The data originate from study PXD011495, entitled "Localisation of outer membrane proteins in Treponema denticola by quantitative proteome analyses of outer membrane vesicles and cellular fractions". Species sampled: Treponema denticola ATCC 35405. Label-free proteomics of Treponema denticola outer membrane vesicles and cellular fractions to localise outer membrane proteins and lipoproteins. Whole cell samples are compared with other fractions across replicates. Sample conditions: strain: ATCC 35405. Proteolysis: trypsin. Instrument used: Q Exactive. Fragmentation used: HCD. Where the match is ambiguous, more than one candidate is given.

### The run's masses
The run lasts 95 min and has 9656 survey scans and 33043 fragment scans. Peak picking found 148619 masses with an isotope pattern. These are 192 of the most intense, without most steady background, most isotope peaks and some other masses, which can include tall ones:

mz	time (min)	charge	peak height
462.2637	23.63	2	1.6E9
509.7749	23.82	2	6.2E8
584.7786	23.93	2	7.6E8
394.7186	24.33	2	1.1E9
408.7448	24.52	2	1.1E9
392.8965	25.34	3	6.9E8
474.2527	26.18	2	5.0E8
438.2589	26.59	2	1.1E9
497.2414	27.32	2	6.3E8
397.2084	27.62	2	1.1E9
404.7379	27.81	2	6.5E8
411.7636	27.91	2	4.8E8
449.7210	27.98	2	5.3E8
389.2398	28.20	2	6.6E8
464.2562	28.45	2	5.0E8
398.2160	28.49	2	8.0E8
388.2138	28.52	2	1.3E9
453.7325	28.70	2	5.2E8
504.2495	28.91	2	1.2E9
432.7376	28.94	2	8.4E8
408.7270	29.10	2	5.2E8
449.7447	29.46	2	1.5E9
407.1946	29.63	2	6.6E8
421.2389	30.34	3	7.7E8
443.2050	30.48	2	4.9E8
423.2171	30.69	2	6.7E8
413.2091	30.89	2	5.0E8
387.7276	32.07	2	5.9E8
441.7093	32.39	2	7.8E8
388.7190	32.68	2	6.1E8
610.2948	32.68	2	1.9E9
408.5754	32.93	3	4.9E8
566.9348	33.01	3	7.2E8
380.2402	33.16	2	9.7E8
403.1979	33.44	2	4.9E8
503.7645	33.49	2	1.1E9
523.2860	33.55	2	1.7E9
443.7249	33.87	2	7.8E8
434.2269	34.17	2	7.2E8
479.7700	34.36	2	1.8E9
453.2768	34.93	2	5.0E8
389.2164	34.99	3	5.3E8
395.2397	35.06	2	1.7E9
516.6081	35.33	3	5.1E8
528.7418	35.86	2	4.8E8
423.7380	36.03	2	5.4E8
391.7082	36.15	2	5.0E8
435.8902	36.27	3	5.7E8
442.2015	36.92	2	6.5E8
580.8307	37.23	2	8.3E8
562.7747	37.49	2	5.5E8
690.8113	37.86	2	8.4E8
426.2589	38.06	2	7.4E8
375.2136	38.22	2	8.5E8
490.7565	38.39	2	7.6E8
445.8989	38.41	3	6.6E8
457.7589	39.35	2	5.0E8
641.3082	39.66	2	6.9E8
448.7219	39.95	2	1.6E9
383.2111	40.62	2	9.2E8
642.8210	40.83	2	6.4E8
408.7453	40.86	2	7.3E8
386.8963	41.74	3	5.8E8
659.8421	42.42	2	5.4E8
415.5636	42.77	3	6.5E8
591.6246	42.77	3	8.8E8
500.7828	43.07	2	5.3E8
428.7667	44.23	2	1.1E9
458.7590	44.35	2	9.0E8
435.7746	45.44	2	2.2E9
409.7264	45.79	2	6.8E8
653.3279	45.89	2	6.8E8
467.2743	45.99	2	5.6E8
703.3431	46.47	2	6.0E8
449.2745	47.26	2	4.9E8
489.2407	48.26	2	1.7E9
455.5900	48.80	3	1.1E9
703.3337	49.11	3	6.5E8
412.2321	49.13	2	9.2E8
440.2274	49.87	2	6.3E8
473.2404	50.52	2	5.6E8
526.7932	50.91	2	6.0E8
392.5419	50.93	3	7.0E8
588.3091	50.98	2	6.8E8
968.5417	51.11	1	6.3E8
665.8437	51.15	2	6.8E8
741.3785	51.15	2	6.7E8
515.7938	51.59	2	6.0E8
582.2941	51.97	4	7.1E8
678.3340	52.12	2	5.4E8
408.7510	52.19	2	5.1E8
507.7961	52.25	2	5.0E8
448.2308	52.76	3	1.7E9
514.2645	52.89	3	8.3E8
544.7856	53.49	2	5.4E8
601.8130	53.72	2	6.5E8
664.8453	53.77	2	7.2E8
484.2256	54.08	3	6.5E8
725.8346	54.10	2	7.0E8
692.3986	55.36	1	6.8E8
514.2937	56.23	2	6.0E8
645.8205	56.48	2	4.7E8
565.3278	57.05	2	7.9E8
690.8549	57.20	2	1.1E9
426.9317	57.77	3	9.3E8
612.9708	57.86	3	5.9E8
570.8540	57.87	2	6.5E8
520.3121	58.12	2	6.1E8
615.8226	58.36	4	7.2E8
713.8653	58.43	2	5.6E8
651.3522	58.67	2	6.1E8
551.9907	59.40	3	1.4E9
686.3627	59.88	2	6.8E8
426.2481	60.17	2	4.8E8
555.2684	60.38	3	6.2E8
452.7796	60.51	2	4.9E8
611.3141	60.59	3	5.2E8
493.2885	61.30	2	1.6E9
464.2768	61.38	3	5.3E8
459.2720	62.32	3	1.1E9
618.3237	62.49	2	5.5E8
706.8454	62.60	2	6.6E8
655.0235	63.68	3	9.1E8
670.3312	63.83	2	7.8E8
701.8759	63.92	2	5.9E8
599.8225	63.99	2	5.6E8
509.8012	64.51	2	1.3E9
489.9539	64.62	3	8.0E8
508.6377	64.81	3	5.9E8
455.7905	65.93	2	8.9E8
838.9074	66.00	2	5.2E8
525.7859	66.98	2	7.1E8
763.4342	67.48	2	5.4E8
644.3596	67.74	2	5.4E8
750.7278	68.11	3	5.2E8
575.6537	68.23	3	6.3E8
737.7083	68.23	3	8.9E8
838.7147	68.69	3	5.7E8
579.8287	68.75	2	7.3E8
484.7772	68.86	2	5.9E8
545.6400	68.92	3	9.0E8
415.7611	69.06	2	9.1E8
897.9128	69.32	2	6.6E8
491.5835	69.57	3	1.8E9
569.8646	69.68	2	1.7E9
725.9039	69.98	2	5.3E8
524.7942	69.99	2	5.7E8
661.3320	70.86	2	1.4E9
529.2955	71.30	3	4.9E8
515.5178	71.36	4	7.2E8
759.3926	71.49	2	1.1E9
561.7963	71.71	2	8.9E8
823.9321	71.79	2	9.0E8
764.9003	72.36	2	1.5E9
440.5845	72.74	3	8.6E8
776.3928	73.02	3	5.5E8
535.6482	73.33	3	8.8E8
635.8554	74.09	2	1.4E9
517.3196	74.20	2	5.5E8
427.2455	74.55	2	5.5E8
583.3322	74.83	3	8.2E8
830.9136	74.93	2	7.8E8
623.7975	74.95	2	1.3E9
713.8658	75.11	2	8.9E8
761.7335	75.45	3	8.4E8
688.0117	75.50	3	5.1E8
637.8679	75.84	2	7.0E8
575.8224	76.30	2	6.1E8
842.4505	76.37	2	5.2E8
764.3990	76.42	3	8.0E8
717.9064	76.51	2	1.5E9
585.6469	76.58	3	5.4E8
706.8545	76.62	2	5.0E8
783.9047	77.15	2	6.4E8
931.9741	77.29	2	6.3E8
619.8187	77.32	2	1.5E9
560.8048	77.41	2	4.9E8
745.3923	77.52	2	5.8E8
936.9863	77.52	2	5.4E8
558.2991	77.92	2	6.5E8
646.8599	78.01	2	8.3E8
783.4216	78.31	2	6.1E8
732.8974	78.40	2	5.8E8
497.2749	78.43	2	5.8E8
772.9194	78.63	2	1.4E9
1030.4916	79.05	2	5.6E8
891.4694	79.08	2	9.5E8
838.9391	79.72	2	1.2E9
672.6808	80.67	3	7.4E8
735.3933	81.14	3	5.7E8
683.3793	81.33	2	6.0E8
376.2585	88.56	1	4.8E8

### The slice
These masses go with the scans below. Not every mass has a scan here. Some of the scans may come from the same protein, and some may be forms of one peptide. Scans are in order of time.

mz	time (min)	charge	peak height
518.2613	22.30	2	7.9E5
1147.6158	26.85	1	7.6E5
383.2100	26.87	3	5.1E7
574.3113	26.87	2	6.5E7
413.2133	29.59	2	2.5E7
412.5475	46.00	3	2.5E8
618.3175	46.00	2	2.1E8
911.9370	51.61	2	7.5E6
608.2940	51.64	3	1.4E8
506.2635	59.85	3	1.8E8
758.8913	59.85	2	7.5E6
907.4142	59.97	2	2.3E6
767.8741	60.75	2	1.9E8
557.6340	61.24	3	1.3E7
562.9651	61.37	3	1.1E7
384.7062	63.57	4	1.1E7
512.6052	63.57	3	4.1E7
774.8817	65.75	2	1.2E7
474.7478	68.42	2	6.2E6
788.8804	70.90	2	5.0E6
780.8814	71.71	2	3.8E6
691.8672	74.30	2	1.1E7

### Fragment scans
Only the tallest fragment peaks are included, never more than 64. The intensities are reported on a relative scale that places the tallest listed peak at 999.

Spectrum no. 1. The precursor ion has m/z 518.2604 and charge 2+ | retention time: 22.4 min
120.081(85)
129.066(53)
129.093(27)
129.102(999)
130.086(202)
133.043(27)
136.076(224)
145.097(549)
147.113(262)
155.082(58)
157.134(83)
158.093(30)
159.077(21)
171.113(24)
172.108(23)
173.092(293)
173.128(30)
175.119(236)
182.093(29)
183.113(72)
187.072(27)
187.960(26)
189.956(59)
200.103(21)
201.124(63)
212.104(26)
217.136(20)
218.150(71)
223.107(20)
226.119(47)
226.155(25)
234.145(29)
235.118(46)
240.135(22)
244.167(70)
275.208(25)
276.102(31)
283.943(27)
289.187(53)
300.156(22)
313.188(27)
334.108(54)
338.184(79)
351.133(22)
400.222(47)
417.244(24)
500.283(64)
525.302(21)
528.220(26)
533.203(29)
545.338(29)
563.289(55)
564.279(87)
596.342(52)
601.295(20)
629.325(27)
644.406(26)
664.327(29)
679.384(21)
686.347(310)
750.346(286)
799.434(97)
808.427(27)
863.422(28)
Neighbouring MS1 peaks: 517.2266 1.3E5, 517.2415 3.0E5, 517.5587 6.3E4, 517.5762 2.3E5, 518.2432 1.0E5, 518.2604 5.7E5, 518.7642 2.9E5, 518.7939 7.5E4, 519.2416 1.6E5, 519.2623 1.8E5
Explained peaks: 147.11 y1 +K | 218.15 y2 +A | 289.19 y3 +A | 417.24 y4 +Q | 564.28 y5 +M[Oxidation] | 750.35 y7 +GE | 863.42 y8 +I | 173.09 b2 +TA | 129.10 y1-H2O | 130.09 y1-NH3 | 201.12 y2-NH3 | 400.22 y4-NH3 | 500.28 y5-CH4SO | 629.33 y6-CH4SO | 686.35 y7-CH4SO | 799.43 y8-CH4SO | 155.08 b2-H2O | 145.10 a2 | 300.16 int. IGE | 334.11 int. GEM[Oxidation]
Possible identities:
  TAIGEM[Oxidation]QAAK [99%]
Protein: Pyruvate ferredoxin/flavodoxin oxidoreductase family protein (TDE_0665, Q73PY0)

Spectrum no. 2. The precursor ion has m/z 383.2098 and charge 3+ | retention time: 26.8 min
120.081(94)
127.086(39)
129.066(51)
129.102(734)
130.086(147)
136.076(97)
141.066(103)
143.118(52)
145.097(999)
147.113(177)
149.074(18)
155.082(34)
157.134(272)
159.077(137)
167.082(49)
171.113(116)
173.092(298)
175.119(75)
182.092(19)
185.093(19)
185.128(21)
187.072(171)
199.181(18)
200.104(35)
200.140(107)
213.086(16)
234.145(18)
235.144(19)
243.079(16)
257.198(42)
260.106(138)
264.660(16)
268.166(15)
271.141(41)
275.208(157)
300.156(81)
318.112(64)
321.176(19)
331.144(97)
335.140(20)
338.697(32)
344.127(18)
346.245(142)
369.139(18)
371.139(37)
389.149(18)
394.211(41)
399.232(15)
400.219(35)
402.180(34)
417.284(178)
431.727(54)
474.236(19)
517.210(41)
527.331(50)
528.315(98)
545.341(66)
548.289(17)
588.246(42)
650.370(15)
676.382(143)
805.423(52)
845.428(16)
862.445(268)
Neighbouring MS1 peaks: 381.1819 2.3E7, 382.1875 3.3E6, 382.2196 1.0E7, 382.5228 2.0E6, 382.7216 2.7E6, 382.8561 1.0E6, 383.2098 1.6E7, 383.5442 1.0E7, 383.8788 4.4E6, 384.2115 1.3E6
Relative to scan 1, this peptide measures about 112.10 Da heavier. Shared peaks include that scan's b2 and y1. Moved by the same mass: that scan's y5 to 676.38 (y6 here), y7 to 862.45 (y8 here).
Explained peaks: 147.11 y1 +K | 275.21 y2 +K | 346.25 y3 +A | 417.28 y4 +A | 545.34 y5 +Q | 676.38 y6 +M | 338.70 y6²⁺ | 805.42 y7 +E | 862.45 y8 +G | 431.73 y8²⁺ | 173.09 b2 +TA | 129.10 y1-H2O | 130.09 y1-NH3 | 257.20 y2-H2O | 528.32 y5-NH3 | 264.66 y5-NH3²⁺ | 394.21 y7-H2O²⁺ | 155.08 b2-H2O | 268.17 b3-H2O | 145.10 a2 | 143.12 int. IG-CO | 157.13 int. AI-CO | 159.08 int. GE-CO | 171.11 int. IG | 185.13 int. AI | 187.07 int. GE | 200.10 int. QA | 200.14 int. AK | 260.11 int. MQ | 271.14 int. QAA | 300.16 int. IGE | 318.11 int. GEM | 331.14 int. MQA | 371.14 int. EMQ-H2O | 389.15 int. EMQ | 402.18 int. MQAA
Possible identities:
  TAIGEMQAAKK [99%]
Protein: Pyruvate ferredoxin/flavodoxin oxidoreductase family protein (TDE_0665, Q73PY0)

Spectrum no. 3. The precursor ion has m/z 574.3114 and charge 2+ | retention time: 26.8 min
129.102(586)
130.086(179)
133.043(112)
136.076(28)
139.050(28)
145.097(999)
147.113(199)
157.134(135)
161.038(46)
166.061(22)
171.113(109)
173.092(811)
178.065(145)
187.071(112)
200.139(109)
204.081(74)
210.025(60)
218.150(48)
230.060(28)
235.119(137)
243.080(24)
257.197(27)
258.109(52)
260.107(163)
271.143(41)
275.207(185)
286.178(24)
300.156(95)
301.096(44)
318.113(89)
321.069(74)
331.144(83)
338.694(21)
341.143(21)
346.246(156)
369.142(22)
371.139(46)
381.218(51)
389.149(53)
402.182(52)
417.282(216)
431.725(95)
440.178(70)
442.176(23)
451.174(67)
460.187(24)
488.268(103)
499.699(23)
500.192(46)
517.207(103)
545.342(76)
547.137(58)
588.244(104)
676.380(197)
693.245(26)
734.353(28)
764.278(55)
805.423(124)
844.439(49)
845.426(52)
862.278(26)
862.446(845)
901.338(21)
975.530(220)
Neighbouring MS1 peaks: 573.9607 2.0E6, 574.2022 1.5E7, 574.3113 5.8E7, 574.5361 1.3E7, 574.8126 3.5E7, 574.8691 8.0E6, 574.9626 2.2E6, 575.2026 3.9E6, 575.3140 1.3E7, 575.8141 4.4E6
The same neutral mass as scan 2, at another charge and at about the same time. Recurring here: scan 2's y3, y4, y5, y6, y6²⁺, y7, y8 and y8²⁺.
Explained peaks: 147.11 y1 +K | 275.21 y2 +K | 346.25 y3 +A | 417.28 y4 +A | 545.34 y5 +Q | 676.38 y6 +M | 338.69 y6²⁺ | 805.42 y7 +E | 862.45 y8 +G | 431.73 y8²⁺ | 975.53 y9 +I | 488.27 y9²⁺ | 173.09 b2 +TA | 286.18 b3 +I | 129.10 y1-H2O | 130.09 y1-NH3 | 257.20 y2-H2O | 844.44 y8-H2O | 845.43 y8-NH3 | 145.10 a2 | 171.11 int. IG | 187.07 int. GE | 200.14 int. AK | 260.11 int. MQ | 271.14 int. QAA | 300.16 int. IGE | 318.11 int. GEM | 331.14 int. MQA | 371.14 int. EMQ-H2O | 389.15 int. EMQ | 402.18 int. MQAA | 460.19 int. EMQA
Possible identities:
  TAIGEMQAAKK [99%]
Protein: Pyruvate ferredoxin/flavodoxin oxidoreductase family protein (TDE_0665, Q73PY0)

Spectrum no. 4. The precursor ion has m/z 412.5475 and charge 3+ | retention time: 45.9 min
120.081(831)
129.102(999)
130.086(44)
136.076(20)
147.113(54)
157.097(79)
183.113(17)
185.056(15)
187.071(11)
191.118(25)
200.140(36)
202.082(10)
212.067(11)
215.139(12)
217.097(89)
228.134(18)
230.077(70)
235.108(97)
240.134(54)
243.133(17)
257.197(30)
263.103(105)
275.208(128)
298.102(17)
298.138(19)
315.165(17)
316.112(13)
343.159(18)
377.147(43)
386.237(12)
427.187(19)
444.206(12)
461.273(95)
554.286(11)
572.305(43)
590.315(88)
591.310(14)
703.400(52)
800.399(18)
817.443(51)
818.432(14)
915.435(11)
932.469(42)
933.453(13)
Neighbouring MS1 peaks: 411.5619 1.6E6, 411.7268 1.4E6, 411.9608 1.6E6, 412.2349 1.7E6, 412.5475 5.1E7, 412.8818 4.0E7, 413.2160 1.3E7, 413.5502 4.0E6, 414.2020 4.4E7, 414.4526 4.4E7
Explained peaks: 147.11 y1 +K | 275.21 y2 +K | 461.27 y4 +GE | 590.32 y5 +E | 703.40 y6 +L | 817.44 y7 +N | 932.47 y8 +D | 157.10 b2 +GV | 130.09 y1-NH3 | 257.20 y2-H2O | 386.24 y3-H2O | 572.31 y5-H2O | 915.44 y8-NH3 | 129.10 a2 | 187.07 int. EG | 200.14 int. NL-CO | 202.08 int. DN-CO | 215.14 int. LE-CO | 228.13 int. NL | 230.08 int. DN | 235.11 int. FD-CO | 243.13 int. LE | 263.10 int. FD | 298.10 int. EGE-H2O | 315.17 int. GEK | 316.11 int. EGE | 377.15 int. FDN | 120.08 immonium F
Possible identities:
  GVFDNLEGEKK [99%]
Protein: Pyruvate ferredoxin/flavodoxin oxidoreductase family protein (TDE_0665, Q73PY0)

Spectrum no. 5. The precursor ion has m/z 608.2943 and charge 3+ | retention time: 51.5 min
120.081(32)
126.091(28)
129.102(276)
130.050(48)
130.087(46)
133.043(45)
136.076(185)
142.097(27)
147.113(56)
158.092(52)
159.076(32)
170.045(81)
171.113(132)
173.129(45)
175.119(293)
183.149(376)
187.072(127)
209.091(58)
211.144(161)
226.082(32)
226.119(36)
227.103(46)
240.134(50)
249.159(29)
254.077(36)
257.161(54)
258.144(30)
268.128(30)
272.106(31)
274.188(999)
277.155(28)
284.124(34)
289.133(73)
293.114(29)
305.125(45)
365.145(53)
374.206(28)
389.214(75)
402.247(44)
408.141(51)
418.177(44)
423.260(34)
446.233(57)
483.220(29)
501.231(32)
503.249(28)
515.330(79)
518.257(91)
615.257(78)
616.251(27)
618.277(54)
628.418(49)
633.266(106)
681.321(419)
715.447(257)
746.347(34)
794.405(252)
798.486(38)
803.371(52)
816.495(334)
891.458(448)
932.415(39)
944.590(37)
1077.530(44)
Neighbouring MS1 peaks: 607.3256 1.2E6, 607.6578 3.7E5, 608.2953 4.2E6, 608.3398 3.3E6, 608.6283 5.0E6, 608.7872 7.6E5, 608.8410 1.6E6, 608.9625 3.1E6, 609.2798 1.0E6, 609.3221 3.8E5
Explained peaks: 175.12 y1 +R | 274.19 y2 +V | 389.21 y3 +D | 518.26 y4 +E | 681.32 y5 +Y | 794.41 y6 +L | 891.46 y7 +P | 446.23 y7²⁺ | 1077.53 y9 +GE | 289.13 b2 +C[Carbamidomethyl]K | 418.18 b3 +E | 633.27 b6 +AGS | 746.35 b7 +L | 803.37 b8 +G | 932.42 b9 +E | 158.09 y1-NH3 | 257.16 y2-NH3 | 501.23 y4-NH3 | 272.11 b2-NH3 | 615.26 b6-H2O | 133.04 a1 | 159.08 int. GE-CO | 171.11 int. LG | 183.15 int. PL-CO | 187.07 int. GE | 209.09 int. EP-H2O | 211.14 int. PL | 227.10 int. EP | 240.13 int. KE-H2O | 249.16 int. LY-CO | 258.14 int. KE | 277.16 int. LY | 284.12 int. GEP | 293.11 int. YE | 374.21 int. PLY | 408.14 int. YED | 503.25 int. EPLY | 618.28 int. PLYED | 136.08 immonium Y
Possible identities:
  C[Carbamidomethyl]KEAGSLGEPLYEDVR [99%]
Protein: Pyruvate ferredoxin/flavodoxin oxidoreductase family protein (TDE_0665, Q73PY0)

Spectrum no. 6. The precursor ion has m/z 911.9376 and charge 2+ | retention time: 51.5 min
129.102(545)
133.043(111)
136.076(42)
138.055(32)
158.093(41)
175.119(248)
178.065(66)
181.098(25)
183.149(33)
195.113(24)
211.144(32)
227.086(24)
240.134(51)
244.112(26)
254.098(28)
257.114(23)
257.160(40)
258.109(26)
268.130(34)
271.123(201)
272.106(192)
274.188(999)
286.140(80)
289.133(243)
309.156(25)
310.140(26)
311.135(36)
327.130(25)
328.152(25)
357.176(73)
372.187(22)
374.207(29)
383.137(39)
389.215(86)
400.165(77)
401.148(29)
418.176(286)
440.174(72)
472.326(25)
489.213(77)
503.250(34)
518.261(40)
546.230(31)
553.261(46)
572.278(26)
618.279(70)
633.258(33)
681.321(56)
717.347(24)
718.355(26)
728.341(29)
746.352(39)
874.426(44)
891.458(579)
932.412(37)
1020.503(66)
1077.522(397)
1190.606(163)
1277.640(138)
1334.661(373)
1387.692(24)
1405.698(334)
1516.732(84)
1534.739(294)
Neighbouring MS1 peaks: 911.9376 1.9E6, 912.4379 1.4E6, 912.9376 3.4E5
Same neutral mass as scan 5, in a different charge state and at about the same time. The peaks in common include scan 5's b9, y1, y2, y3, y4, y5, y7 and y9.
Explained peaks: 175.12 y1 +R | 274.19 y2 +V | 389.22 y3 +D | 518.26 y4 +E | 681.32 y5 +Y | 891.46 y7 +PL | 1020.50 y8 +E | 1077.52 y9 +G | 1190.61 y10 +L | 1277.64 y11 +S | 1334.66 y12 +G | 1405.70 y13 +A | 1534.74 y14 +E | 289.13 b2 +C[Carbamidomethyl]K | 418.18 b3 +E | 489.21 b4 +A | 546.23 b5 +G | 746.35 b7 +SL | 932.41 b9 +GE | 158.09 y1-NH3 | 257.16 y2-NH3 | 372.19 y3-NH3 | 874.43 y7-NH3 | 1387.69 y13-H2O | 1516.73 y14-H2O | 271.12 b2-H2O | 272.11 b2-NH3 | 400.17 b3-H2O | 401.15 b3-NH3 | 728.34 b7-H2O | 133.04 a1 | 718.36 a7 | 183.15 int. PL-CO | 211.14 int. PL | 258.11 int. EAG | 374.21 int. PLY | 503.25 int. EPLY | 618.28 int. PLYED | 717.35 int. PLYEDV | 136.08 immonium Y
Possible identities:
  C[Carbamidomethyl]KEAGSLGEPLYEDVR [99%]
Protein: Pyruvate ferredoxin/flavodoxin oxidoreductase family protein (TDE_0665, Q73PY0)

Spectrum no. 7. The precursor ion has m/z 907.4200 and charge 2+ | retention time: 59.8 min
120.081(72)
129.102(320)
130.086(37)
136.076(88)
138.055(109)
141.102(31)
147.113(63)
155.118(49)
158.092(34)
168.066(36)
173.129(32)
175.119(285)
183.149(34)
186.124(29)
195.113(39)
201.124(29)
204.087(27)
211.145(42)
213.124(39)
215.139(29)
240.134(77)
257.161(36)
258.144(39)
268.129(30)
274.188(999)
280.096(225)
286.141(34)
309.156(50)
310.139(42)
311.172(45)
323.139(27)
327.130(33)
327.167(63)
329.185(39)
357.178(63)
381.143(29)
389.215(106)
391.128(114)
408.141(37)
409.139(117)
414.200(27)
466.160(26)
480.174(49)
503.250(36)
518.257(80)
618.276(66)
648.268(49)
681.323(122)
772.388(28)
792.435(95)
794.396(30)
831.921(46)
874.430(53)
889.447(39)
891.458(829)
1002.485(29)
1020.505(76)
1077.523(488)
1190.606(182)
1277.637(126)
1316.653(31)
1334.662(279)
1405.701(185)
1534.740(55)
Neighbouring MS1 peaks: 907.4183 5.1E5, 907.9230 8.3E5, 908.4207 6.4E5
Against scan 6, this peptide measures about 9.04 Da lighter. Recurring here: that scan's y7, y8, y9, y10, y11, y12, y13 and y14. Shifted by that mass: that scan's b2 to 280.10, b3 to 409.14, b4 to 480.17.
Explained peaks: 175.12 y1 +R | 274.19 y2 +V | 389.22 y3 +D | 518.26 y4 +E | 681.32 y5 +Y | 891.46 y7 +PL | 1020.51 y8 +E | 1077.52 y9 +G | 1190.61 y10 +L | 1277.64 y11 +S | 1334.66 y12 +G | 1405.70 y13 +A | 1534.74 y14 +E | 831.92 y15²⁺ +K | 280.10 b2 +C[Trioxidation]K | 409.14 b3 +E | 480.17 b4 +A | 158.09 y1-NH3 | 257.16 y2-NH3 | 874.43 y7-NH3 | 1002.49 y8-H2O | 1316.65 y12-H2O | 391.13 b3-H2O | 381.14 a3 | 173.13 int. SL-CO | 183.15 int. PL-CO | 201.12 int. SL | 211.15 int. PL | 240.13 int. KE-H2O | 258.14 int. KE | 311.17 int. KEA-H2O | 329.19 int. KEA | 408.14 int. YED | 503.25 int. EPLY | 618.28 int. PLYED | 136.08 immonium Y
Possible identities:
  C[Trioxidation]KEAGSLGEPLYEDVR [85%]
Protein: Pyruvate ferredoxin/flavodoxin oxidoreductase family protein (TDE_0665, Q73PY0)

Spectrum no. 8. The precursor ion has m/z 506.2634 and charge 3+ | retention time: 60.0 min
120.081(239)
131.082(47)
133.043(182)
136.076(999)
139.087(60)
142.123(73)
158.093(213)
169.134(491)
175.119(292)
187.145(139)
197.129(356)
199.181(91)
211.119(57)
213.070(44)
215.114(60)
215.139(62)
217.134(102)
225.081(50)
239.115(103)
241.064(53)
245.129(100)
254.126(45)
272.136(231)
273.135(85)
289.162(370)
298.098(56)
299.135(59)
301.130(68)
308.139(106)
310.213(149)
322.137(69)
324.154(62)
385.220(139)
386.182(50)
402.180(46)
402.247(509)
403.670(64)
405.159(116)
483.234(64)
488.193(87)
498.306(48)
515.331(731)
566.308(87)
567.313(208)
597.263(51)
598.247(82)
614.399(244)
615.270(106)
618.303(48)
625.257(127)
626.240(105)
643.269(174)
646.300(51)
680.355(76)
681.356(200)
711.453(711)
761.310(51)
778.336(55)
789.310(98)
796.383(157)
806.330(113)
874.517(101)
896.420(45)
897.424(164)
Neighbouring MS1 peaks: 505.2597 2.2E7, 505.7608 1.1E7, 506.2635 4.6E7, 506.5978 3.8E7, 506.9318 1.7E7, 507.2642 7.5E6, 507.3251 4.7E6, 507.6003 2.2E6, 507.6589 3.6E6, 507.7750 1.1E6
Explained peaks: 175.12 y1 +R | 289.16 y3 +GG | 402.25 y4 +I | 515.33 y5 +I | 614.40 y6 +V | 711.45 y7 +P | 874.52 y8 +Y | 405.16 b3 +C[Carbamidomethyl]PF | 643.27 b5 +TH | 322.14 b5²⁺ | 806.33 b6 +Y | 403.67 b6²⁺ | 158.09 y1-NH3 | 215.11 y2-NH3 | 272.14 y3-NH3 | 385.22 y4-NH3 | 498.31 y5-NH3 | 488.19 b4-H2O | 625.26 b5-H2O | 133.04 a1 | 615.27 a5 | 778.34 a6 | 169.13 int. PV-CO | 197.13 int. PV | 211.12 int. TH-CO | 217.13 int. PF-CO | 239.12 int. TH | 245.13 int. PF | 273.14 int. HY-CO | 301.13 int. HY | 310.21 int. PVI | 386.18 int. FTH | 402.18 int. THY | 483.23 int. PFTH | 646.30 int. PFTHY | 120.08 immonium F | 136.08 immonium Y
Possible identities:
  C[Carbamidomethyl]PFTHYPVIIGGR [99%]
Protein: Pyruvate ferredoxin/flavodoxin oxidoreductase family protein (TDE_0665, Q73PY0)

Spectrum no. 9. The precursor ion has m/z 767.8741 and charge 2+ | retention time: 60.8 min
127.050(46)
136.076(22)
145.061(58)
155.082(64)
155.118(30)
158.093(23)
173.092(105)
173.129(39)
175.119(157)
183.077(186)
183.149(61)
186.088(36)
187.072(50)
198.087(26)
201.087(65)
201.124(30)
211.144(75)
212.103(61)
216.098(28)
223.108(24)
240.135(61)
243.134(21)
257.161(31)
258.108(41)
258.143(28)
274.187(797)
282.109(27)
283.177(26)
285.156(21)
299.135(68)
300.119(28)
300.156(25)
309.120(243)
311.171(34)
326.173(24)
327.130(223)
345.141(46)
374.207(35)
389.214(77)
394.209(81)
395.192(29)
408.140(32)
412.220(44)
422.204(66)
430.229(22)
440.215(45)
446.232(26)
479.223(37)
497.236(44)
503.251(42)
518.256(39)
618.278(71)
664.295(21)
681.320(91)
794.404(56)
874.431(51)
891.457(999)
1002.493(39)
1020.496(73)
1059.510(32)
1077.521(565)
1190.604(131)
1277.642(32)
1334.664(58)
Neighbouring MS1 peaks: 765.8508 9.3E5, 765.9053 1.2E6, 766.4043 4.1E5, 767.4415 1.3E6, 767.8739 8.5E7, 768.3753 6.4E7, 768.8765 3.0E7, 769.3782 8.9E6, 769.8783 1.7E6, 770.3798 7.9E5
Against scan 6, this peptide measures about 288.13 Da lighter. Shared peaks include scan 6's y4, y5, y7, y8, y9, y10, y11 and y12. Moved by the same mass: scan 6's b4 to 201.09 (b2 here), b5 to 258.11 (b3 here).
Explained peaks: 175.12 y1 +R | 274.19 y2 +V | 389.21 y3 +D | 518.26 y4 +E | 681.32 y5 +Y | 794.40 y6 +L | 891.46 y7 +P | 446.23 y7²⁺ | 1020.50 y8 +E | 1077.52 y9 +G | 1190.60 y10 +L | 1277.64 y11 +S | 1334.66 y12 +G | 201.09 b2 +EA | 258.11 b3 +G | 345.14 b4 +S | 158.09 y1-NH3 | 257.16 y2-NH3 | 664.30 y5-NH3 | 874.43 y7-NH3 | 1002.49 y8-H2O | 1059.51 y9-H2O | 183.08 b2-H2O | 327.13 b4-H2O | 440.22 b5-H2O | 497.24 b6-H2O | 173.09 a2 | 127.05 int. GS-H2O | 145.06 int. GS | 173.13 int. SL-CO | 183.15 int. PL-CO | 187.07 int. GE | 198.09 int. AGS-H2O | 201.12 int. SL | 211.14 int. PL | 216.10 int. AGS | 240.14 int. GSL-H2O | 258.14 int. GSL | 300.16 int. LGE | 374.21 int. PLY | 408.14 int. YED | 503.25 int. EPLY | 618.28 int. PLYED | 136.08 immonium Y
Possible identities:
  EAGSLGEPLYEDVR [99%]
Protein: Pyruvate ferredoxin/flavodoxin oxidoreductase family protein (TDE_0665, Q73PY0)

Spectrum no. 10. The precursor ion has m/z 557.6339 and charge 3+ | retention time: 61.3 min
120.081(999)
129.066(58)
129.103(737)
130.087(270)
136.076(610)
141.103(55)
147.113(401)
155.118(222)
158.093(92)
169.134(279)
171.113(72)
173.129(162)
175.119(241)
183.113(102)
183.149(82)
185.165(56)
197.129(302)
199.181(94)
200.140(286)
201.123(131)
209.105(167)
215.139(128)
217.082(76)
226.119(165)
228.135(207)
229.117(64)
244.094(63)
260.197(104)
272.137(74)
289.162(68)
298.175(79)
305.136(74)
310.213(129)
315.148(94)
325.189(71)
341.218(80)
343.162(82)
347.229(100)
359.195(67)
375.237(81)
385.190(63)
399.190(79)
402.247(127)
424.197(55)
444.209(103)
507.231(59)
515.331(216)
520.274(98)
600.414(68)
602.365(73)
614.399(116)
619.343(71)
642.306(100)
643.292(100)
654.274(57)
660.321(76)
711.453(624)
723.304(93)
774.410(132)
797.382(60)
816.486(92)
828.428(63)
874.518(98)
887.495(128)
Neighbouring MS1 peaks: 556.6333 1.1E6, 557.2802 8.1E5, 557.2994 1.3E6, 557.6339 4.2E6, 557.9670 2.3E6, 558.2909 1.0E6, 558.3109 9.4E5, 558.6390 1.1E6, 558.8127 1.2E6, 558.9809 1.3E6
Compared with scan 8, the neutral mass is about 154.11 Da heavier. Shared peaks include that scan's y1, y3, y4, y5, y6, y7 and y8. Shifted by that mass, divided by the ion's charge: scan 8's b5 to 797.38 (b6 here), b5²⁺ to 399.19 (b6²⁺ here).
Explained peaks: 175.12 y1 +R | 289.16 y3 +GG | 402.25 y4 +I | 515.33 y5 +I | 614.40 y6 +V | 711.45 y7 +P | 874.52 y8 +Y | 155.12 b1 +[Delta:H(2)C(2)]-K | 315.15 b2 +C[Carbamidomethyl] | 660.32 b5 +PFT | 797.38 b6 +H | 399.19 b6²⁺ | 158.09 y1-NH3 | 272.14 y3-NH3 | 642.31 b5-H2O | 643.29 b5-NH3 | 169.13 int. PV-CO | 171.11 int. IG | 197.13 int. PV | 228.14 int. IGG | 310.21 int. PVI | 341.22 int. IIGG | 120.08 immonium F | 136.08 immonium Y
Possible identities:
  [Delta:H(2)C(2)]-KC[Carbamidomethyl]PFTHYPVIIGGR [85%]
Protein: Pyruvate ferredoxin/flavodoxin oxidoreductase family protein (TDE_0665, Q73PY0)

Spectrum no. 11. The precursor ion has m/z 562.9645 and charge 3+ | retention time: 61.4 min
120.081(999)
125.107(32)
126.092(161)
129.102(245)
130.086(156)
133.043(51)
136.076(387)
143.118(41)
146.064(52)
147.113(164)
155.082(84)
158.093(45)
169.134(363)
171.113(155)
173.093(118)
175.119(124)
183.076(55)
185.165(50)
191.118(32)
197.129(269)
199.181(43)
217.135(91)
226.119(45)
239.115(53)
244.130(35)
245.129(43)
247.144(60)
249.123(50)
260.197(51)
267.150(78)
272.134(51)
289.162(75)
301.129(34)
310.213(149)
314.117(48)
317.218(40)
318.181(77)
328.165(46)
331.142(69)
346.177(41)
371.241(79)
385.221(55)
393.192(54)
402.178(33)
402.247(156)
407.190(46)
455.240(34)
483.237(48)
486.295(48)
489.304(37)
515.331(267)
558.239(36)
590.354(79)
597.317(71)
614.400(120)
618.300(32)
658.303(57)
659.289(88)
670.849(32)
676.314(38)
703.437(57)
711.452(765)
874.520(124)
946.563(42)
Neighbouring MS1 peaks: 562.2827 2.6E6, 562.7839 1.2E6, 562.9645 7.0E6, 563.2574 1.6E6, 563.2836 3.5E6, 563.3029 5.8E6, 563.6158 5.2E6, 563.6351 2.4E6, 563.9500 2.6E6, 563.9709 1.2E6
Compared with scan 10, the neutral mass is about 15.99 Da heavier. Recurring here: that scan's y1, y3, y4, y5, y6, y7 and y8. Moved by the same mass, divided by the ion's charge: that scan's b1 to 171.11, b2 to 331.14, b5 to 676.31, b6²⁺ to 407.19.
Explained peaks: 175.12 y1 +R | 289.16 y3 +GG | 402.25 y4 +I | 515.33 y5 +I | 614.40 y6 +V | 711.45 y7 +P | 874.52 y8 +Y | 171.11 b1 +[Acetyl]-K | 331.14 b2 +C[Carbamidomethyl] | 676.31 b5 +PFT | 407.19 b6²⁺ +H | 158.09 y1-NH3 | 272.13 y3-NH3 | 385.22 y4-NH3 | 314.12 b2-NH3 | 558.24 b4-NH3 | 658.30 b5-H2O | 659.29 b5-NH3 | 143.12 a1 | 169.13 int. PV-CO | 197.13 int. PV | 217.14 int. PF-CO | 239.12 int. TH | 245.13 int. PF | 249.12 int. FT | 301.13 int. HY | 310.21 int. PVI | 328.17 int. PFT-H2O | 346.18 int. PFT | 402.18 int. THY | 483.24 int. PFTH | 120.08 immonium F | 133.04 immonium C(cam) | 136.08 immonium Y
Possible identities:
  [Acetyl]-KC[Carbamidomethyl]PFTHYPVIIGGR [90%]
Protein: Pyruvate ferredoxin/flavodoxin oxidoreductase family protein (TDE_0665, Q73PY0)

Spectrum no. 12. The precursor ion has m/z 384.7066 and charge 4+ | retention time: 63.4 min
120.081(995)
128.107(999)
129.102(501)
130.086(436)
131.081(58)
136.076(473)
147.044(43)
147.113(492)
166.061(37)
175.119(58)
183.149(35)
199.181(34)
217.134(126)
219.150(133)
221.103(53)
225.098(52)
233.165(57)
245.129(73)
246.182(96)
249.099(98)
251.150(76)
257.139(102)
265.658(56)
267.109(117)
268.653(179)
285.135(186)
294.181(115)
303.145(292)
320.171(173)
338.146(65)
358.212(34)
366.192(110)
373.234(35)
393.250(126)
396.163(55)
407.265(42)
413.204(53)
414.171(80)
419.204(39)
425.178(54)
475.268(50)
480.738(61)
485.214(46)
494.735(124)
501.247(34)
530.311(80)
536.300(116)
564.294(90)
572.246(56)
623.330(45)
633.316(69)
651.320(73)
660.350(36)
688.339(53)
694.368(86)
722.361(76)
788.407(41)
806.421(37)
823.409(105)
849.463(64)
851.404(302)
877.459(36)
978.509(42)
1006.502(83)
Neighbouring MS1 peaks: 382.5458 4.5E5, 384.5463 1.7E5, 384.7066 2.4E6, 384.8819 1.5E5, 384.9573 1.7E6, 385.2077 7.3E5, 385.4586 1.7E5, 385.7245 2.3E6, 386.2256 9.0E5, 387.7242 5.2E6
Explained peaks: 147.11 y1 +K | 246.18 y2 +V | 393.25 y3 +F | 530.31 y4 +H | 265.66 y4²⁺ | 475.27 b3 +[Acetyl]-LYR | 806.42 b6 +PFS | 877.46 b7 +A | 1006.50 b8 +E | 129.10 y1-H2O | 130.09 y1-NH3 | 788.41 b6-H2O | 128.11 a1 | 849.46 a7 | 978.51 a8 | 217.13 int. PF-CO | 245.13 int. PF | 249.10 int. EH-H2O | 257.14 int. HF-CO | 267.11 int. EH | 285.14 int. HF | 320.17 int. YR | 338.15 int. AEH | 425.18 int. SAEH | 485.21 int. AEHF | 564.29 int. YRPF | 120.08 immonium F | 136.08 immonium Y
Possible identities:
  [Acetyl]-LYRPFSAEHFVK [85%]
Protein: Pyruvate ferredoxin/flavodoxin oxidoreductase family protein (TDE_0665, Q73PY0)

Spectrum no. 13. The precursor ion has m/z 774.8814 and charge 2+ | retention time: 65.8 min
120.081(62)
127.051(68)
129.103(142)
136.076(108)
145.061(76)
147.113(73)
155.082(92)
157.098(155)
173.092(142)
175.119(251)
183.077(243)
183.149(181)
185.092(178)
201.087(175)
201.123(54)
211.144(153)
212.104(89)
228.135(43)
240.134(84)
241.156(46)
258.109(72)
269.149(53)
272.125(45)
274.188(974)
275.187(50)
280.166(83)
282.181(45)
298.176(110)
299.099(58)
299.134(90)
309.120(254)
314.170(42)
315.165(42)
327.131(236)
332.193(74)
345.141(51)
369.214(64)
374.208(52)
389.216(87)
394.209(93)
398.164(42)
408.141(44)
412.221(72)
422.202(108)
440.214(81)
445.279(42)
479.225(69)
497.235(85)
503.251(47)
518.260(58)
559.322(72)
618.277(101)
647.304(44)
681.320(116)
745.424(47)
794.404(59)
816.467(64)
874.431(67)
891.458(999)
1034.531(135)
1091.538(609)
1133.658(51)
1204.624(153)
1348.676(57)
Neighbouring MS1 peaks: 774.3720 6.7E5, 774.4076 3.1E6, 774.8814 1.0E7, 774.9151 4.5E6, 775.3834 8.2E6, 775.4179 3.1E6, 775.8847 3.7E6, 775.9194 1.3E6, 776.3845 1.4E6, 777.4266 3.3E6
Compared with scan 9, this peptide measures about 14.01 Da heavier. Shared peaks include that scan's b4, y1, y2, y3, y4, y5, y6 and y7. Moved by the same mass: that scan's y9 to 1091.54, y10 to 1204.62, y12 to 1348.68.
Explained peaks: 175.12 y1 +R | 274.19 y2 +V | 389.22 y3 +D | 518.26 y4 +E | 681.32 y5 +Y | 794.40 y6 +L | 891.46 y7 +P | 1091.54 y9 +GE[Methyl] | 1204.62 y10 +L | 1348.68 y12 +GS | 201.09 b2 +EA | 258.11 b3 +G | 345.14 b4 +S | 874.43 y7-NH3 | 183.08 b2-H2O | 327.13 b4-H2O | 440.21 b5-H2O | 497.24 b6-H2O | 173.09 a2 | 127.05 int. GS-H2O | 145.06 int. GS | 183.15 int. PL-CO | 201.12 int. SL | 211.14 int. PL | 314.17 int. LGE[Methyl] | 315.17 int. GSLG | 374.21 int. PLY | 408.14 int. YED | 503.25 int. PLYE | 618.28 int. PLYED | 136.08 immonium Y
Possible identities:
  EAGSLGE[Methyl]PLYEDVR [90%]
Protein: Pyruvate ferredoxin/flavodoxin oxidoreductase family protein (TDE_0665, Q73PY0)

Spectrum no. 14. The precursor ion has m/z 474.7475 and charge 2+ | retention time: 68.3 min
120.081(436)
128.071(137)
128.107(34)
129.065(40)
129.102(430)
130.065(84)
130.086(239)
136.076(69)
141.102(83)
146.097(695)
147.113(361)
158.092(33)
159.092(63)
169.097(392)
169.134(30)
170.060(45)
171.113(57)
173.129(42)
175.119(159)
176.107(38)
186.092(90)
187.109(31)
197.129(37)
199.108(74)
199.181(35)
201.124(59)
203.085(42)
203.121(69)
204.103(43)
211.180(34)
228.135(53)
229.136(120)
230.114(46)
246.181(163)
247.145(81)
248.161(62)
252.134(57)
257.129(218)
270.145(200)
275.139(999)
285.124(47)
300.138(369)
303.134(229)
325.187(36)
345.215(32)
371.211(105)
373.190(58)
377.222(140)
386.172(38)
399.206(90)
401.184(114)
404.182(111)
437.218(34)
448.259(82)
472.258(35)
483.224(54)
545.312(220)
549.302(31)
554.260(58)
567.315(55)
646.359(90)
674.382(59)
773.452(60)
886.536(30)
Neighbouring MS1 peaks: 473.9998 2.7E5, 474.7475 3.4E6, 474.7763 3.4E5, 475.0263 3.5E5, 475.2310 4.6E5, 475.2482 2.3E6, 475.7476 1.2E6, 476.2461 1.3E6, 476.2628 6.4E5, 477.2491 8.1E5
Explained peaks: 147.11 y1 +K | 246.18 y2 +V | 377.22 y3 +M | 448.26 y4 +A | 545.31 y5 +P | 646.36 y6 +T | 303.13 b2 +[Delta:H(2)C(2)]-EF | 404.18 b3 +T | 129.10 y1-H2O | 130.09 y1-NH3 | 285.12 b2-H2O | 386.17 b3-H2O | 483.22 b4-H2O | 554.26 b5-H2O | 128.07 a1 | 275.14 a2 | 141.10 int. PA-CO | 169.10 int. PA | 171.11 int. TP-CO | 199.11 int. TP | 203.09 int. AM | 252.13 int. TPA-H2O | 270.15 int. TPA | 300.14 int. PAM | 399.21 int. PAMV | 401.18 int. TPAM | 120.08 immonium F
Possible identities:
  [Delta:H(2)C(2)]-EFTPAMVK [75%]
Protein: Pyruvate ferredoxin/flavodoxin oxidoreductase family protein (TDE_0665, Q73PY0), if the peptide is right

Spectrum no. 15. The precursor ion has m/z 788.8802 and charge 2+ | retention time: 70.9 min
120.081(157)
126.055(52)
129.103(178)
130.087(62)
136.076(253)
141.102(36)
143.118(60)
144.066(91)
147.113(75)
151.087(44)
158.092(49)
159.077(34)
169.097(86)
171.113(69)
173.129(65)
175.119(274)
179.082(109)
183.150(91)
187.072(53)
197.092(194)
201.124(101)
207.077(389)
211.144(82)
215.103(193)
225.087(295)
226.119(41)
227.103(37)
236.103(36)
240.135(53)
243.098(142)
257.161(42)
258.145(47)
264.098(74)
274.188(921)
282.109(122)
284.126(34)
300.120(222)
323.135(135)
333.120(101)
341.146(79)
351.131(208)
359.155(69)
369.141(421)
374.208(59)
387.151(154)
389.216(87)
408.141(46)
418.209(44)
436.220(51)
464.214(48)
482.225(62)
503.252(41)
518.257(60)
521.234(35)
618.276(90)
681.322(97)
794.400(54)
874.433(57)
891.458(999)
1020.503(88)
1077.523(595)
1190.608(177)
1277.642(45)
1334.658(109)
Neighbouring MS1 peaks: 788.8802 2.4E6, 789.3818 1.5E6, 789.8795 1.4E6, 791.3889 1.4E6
Against scan 9, the neutral mass is about 42.01 Da heavier. The peaks in common include scan 9's y5, y6, y7, y8, y9, y10, y11 and y12. Moved by the same mass: that scan's b2 to 243.10, b3 to 300.12, b4 to 387.15.
Explained peaks: 175.12 y1 +R | 274.19 y2 +V | 389.22 y3 +D | 518.26 y4 +E | 681.32 y5 +Y | 794.40 y6 +L | 891.46 y7 +P | 1020.50 y8 +E | 1077.52 y9 +G | 1190.61 y10 +L | 1277.64 y11 +S | 1334.66 y12 +G | 243.10 b2 +[Acetyl]-EA | 300.12 b3 +G | 387.15 b4 +S | 158.09 y1-NH3 | 257.16 y2-NH3 | 874.43 y7-NH3 | 225.09 b2-H2O | 282.11 b3-H2O | 369.14 b4-H2O | 482.23 b5-H2O | 144.07 a1 | 215.10 a2 | 359.16 a4 | 143.12 int. LG-CO | 159.08 int. GE-CO | 171.11 int. LG | 173.13 int. SL-CO | 183.15 int. PL-CO | 187.07 int. GE | 201.12 int. SL | 211.14 int. PL | 227.10 int. EP | 240.14 int. GSL-H2O | 258.15 int. GSL | 284.13 int. GEP | 374.21 int. PLY | 408.14 int. YED | 503.25 int. EPLY | 618.28 int. PLYED | 136.08 immonium Y
Possible identities:
  [Acetyl]-EAGSLGEPLYEDVR [75%]
Protein: Pyruvate ferredoxin/flavodoxin oxidoreductase family protein (TDE_0665, Q73PY0), if the peptide is right

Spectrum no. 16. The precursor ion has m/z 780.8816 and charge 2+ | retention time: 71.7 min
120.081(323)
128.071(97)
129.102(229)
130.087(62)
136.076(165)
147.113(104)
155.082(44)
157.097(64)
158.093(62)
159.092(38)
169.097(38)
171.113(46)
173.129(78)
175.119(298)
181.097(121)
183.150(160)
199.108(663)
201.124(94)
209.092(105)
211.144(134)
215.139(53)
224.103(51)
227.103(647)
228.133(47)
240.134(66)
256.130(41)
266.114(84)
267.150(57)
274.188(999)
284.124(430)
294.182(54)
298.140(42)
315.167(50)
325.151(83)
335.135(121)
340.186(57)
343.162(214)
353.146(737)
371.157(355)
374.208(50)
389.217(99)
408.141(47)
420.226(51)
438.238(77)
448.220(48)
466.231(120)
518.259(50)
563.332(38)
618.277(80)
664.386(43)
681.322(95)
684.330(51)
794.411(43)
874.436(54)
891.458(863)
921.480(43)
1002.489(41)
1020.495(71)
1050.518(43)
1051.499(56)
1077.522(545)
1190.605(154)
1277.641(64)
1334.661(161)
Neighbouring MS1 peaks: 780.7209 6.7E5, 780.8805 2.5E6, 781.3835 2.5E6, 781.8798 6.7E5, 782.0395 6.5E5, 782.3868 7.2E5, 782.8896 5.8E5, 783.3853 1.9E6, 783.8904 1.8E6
Relative to scan 9, the neutral mass is about 26.02 Da heavier. Shared peaks include that scan's y5, y6, y7, y8, y9, y10, y11 and y12. Moved by the same mass: scan 9's b2 to 227.10, b3 to 284.12, b4 to 371.16.
Explained peaks: 175.12 y1 +R | 274.19 y2 +V | 389.22 y3 +D | 518.26 y4 +E | 681.32 y5 +Y | 794.41 y6 +L | 891.46 y7 +P | 1020.50 y8 +E | 1077.52 y9 +G | 1190.61 y10 +L | 1277.64 y11 +S | 1334.66 y12 +G | 227.10 b2 +[Delta:H(2)C(2)]-EA | 284.12 b3 +G | 371.16 b4 +S | 158.09 y1-NH3 | 874.44 y7-NH3 | 1002.49 y8-H2O | 209.09 b2-H2O | 266.11 b3-H2O | 353.15 b4-H2O | 466.23 b5-H2O | 128.07 a1 | 199.11 a2 | 256.13 a3 | 343.16 a4 | 171.11 int. LG | 173.13 int. SL-CO | 183.15 int. PL-CO | 201.12 int. SL | 211.14 int. PL | 315.17 int. GSLG | 340.19 int. EPL | 374.21 int. PLY | 408.14 int. YED | 618.28 int. PLYED | 136.08 immonium Y
Possible identities:
  [Delta:H(2)C(2)]-EAGSLGEPLYEDVR [85%]
Protein: Pyruvate ferredoxin/flavodoxin oxidoreductase family protein (TDE_0665, Q73PY0)

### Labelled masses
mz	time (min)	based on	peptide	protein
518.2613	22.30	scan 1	TAIGEM[Oxidation]QAAK	Pyruvate ferredoxin/flavodoxin oxidoreductase family protein (Q73PY0)
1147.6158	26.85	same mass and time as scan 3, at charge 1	TAIGEMQAAKK	Pyruvate ferredoxin/flavodoxin oxidoreductase family protein (Q73PY0)
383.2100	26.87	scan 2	TAIGEMQAAKK	Pyruvate ferredoxin/flavodoxin oxidoreductase family protein (Q73PY0)
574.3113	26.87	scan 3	TAIGEMQAAKK	Pyruvate ferredoxin/flavodoxin oxidoreductase family protein (Q73PY0)
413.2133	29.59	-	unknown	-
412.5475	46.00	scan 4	GVFDNLEGEKK	Pyruvate ferredoxin/flavodoxin oxidoreductase family protein (Q73PY0)
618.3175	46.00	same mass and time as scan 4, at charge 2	GVFDNLEGEKK	Pyruvate ferredoxin/flavodoxin oxidoreductase family protein (Q73PY0)
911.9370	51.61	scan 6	C[Carbamidomethyl]KEAGSLGEPLYEDVR	Pyruvate ferredoxin/flavodoxin oxidoreductase family protein (Q73PY0)
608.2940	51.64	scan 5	C[Carbamidomethyl]KEAGSLGEPLYEDVR	Pyruvate ferredoxin/flavodoxin oxidoreductase family protein (Q73PY0)
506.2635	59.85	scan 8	C[Carbamidomethyl]PFTHYPVIIGGR	Pyruvate ferredoxin/flavodoxin oxidoreductase family protein (Q73PY0)
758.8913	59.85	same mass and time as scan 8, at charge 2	C[Carbamidomethyl]PFTHYPVIIGGR	Pyruvate ferredoxin/flavodoxin oxidoreductase family protein (Q73PY0)
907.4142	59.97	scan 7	C[Trioxidation]KEAGSLGEPLYEDVR	Pyruvate ferredoxin/flavodoxin oxidoreductase family protein (Q73PY0)
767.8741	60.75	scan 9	EAGSLGEPLYEDVR	Pyruvate ferredoxin/flavodoxin oxidoreductase family protein (Q73PY0)
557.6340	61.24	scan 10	[Delta:H(2)C(2)]-KC[Carbamidomethyl]PFTHYPVIIGGR	Pyruvate ferredoxin/flavodoxin oxidoreductase family protein (Q73PY0)
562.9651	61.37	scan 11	[Acetyl]-KC[Carbamidomethyl]PFTHYPVIIGGR	Pyruvate ferredoxin/flavodoxin oxidoreductase family protein (Q73PY0)
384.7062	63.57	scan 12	[Acetyl]-LYRPFSAEHFVK	Pyruvate ferredoxin/flavodoxin oxidoreductase family protein (Q73PY0)
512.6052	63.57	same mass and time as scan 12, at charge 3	[Acetyl]-LYRPFSAEHFVK	Pyruvate ferredoxin/flavodoxin oxidoreductase family protein (Q73PY0)
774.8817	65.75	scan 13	EAGSLGE[Methyl]PLYEDVR	Pyruvate ferredoxin/flavodoxin oxidoreductase family protein (Q73PY0)
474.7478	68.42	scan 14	[Delta:H(2)C(2)]-EFTPAMVK (uncertain)	Pyruvate ferredoxin/flavodoxin oxidoreductase family protein (Q73PY0), if the peptide is right
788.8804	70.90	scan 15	[Acetyl]-EAGSLGEPLYEDVR (uncertain)	Pyruvate ferredoxin/flavodoxin oxidoreductase family protein (Q73PY0), if the peptide is right
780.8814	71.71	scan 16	[Delta:H(2)C(2)]-EAGSLGEPLYEDVR	Pyruvate ferredoxin/flavodoxin oxidoreductase family protein (Q73PY0)
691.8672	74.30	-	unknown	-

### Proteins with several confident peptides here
- Scans 1, 2, 3, 4, 5, 6, 7, 8, 9, 10, 11, 12, 13 and 16: 8 peptides of Pyruvate ferredoxin/flavodoxin oxidoreductase family protein (TDE_0665, Q73PY0). These scans cover residues 306-317, 332-371 and 386-396 of its 1186 residues. Scans 14 and 15 may belong here too.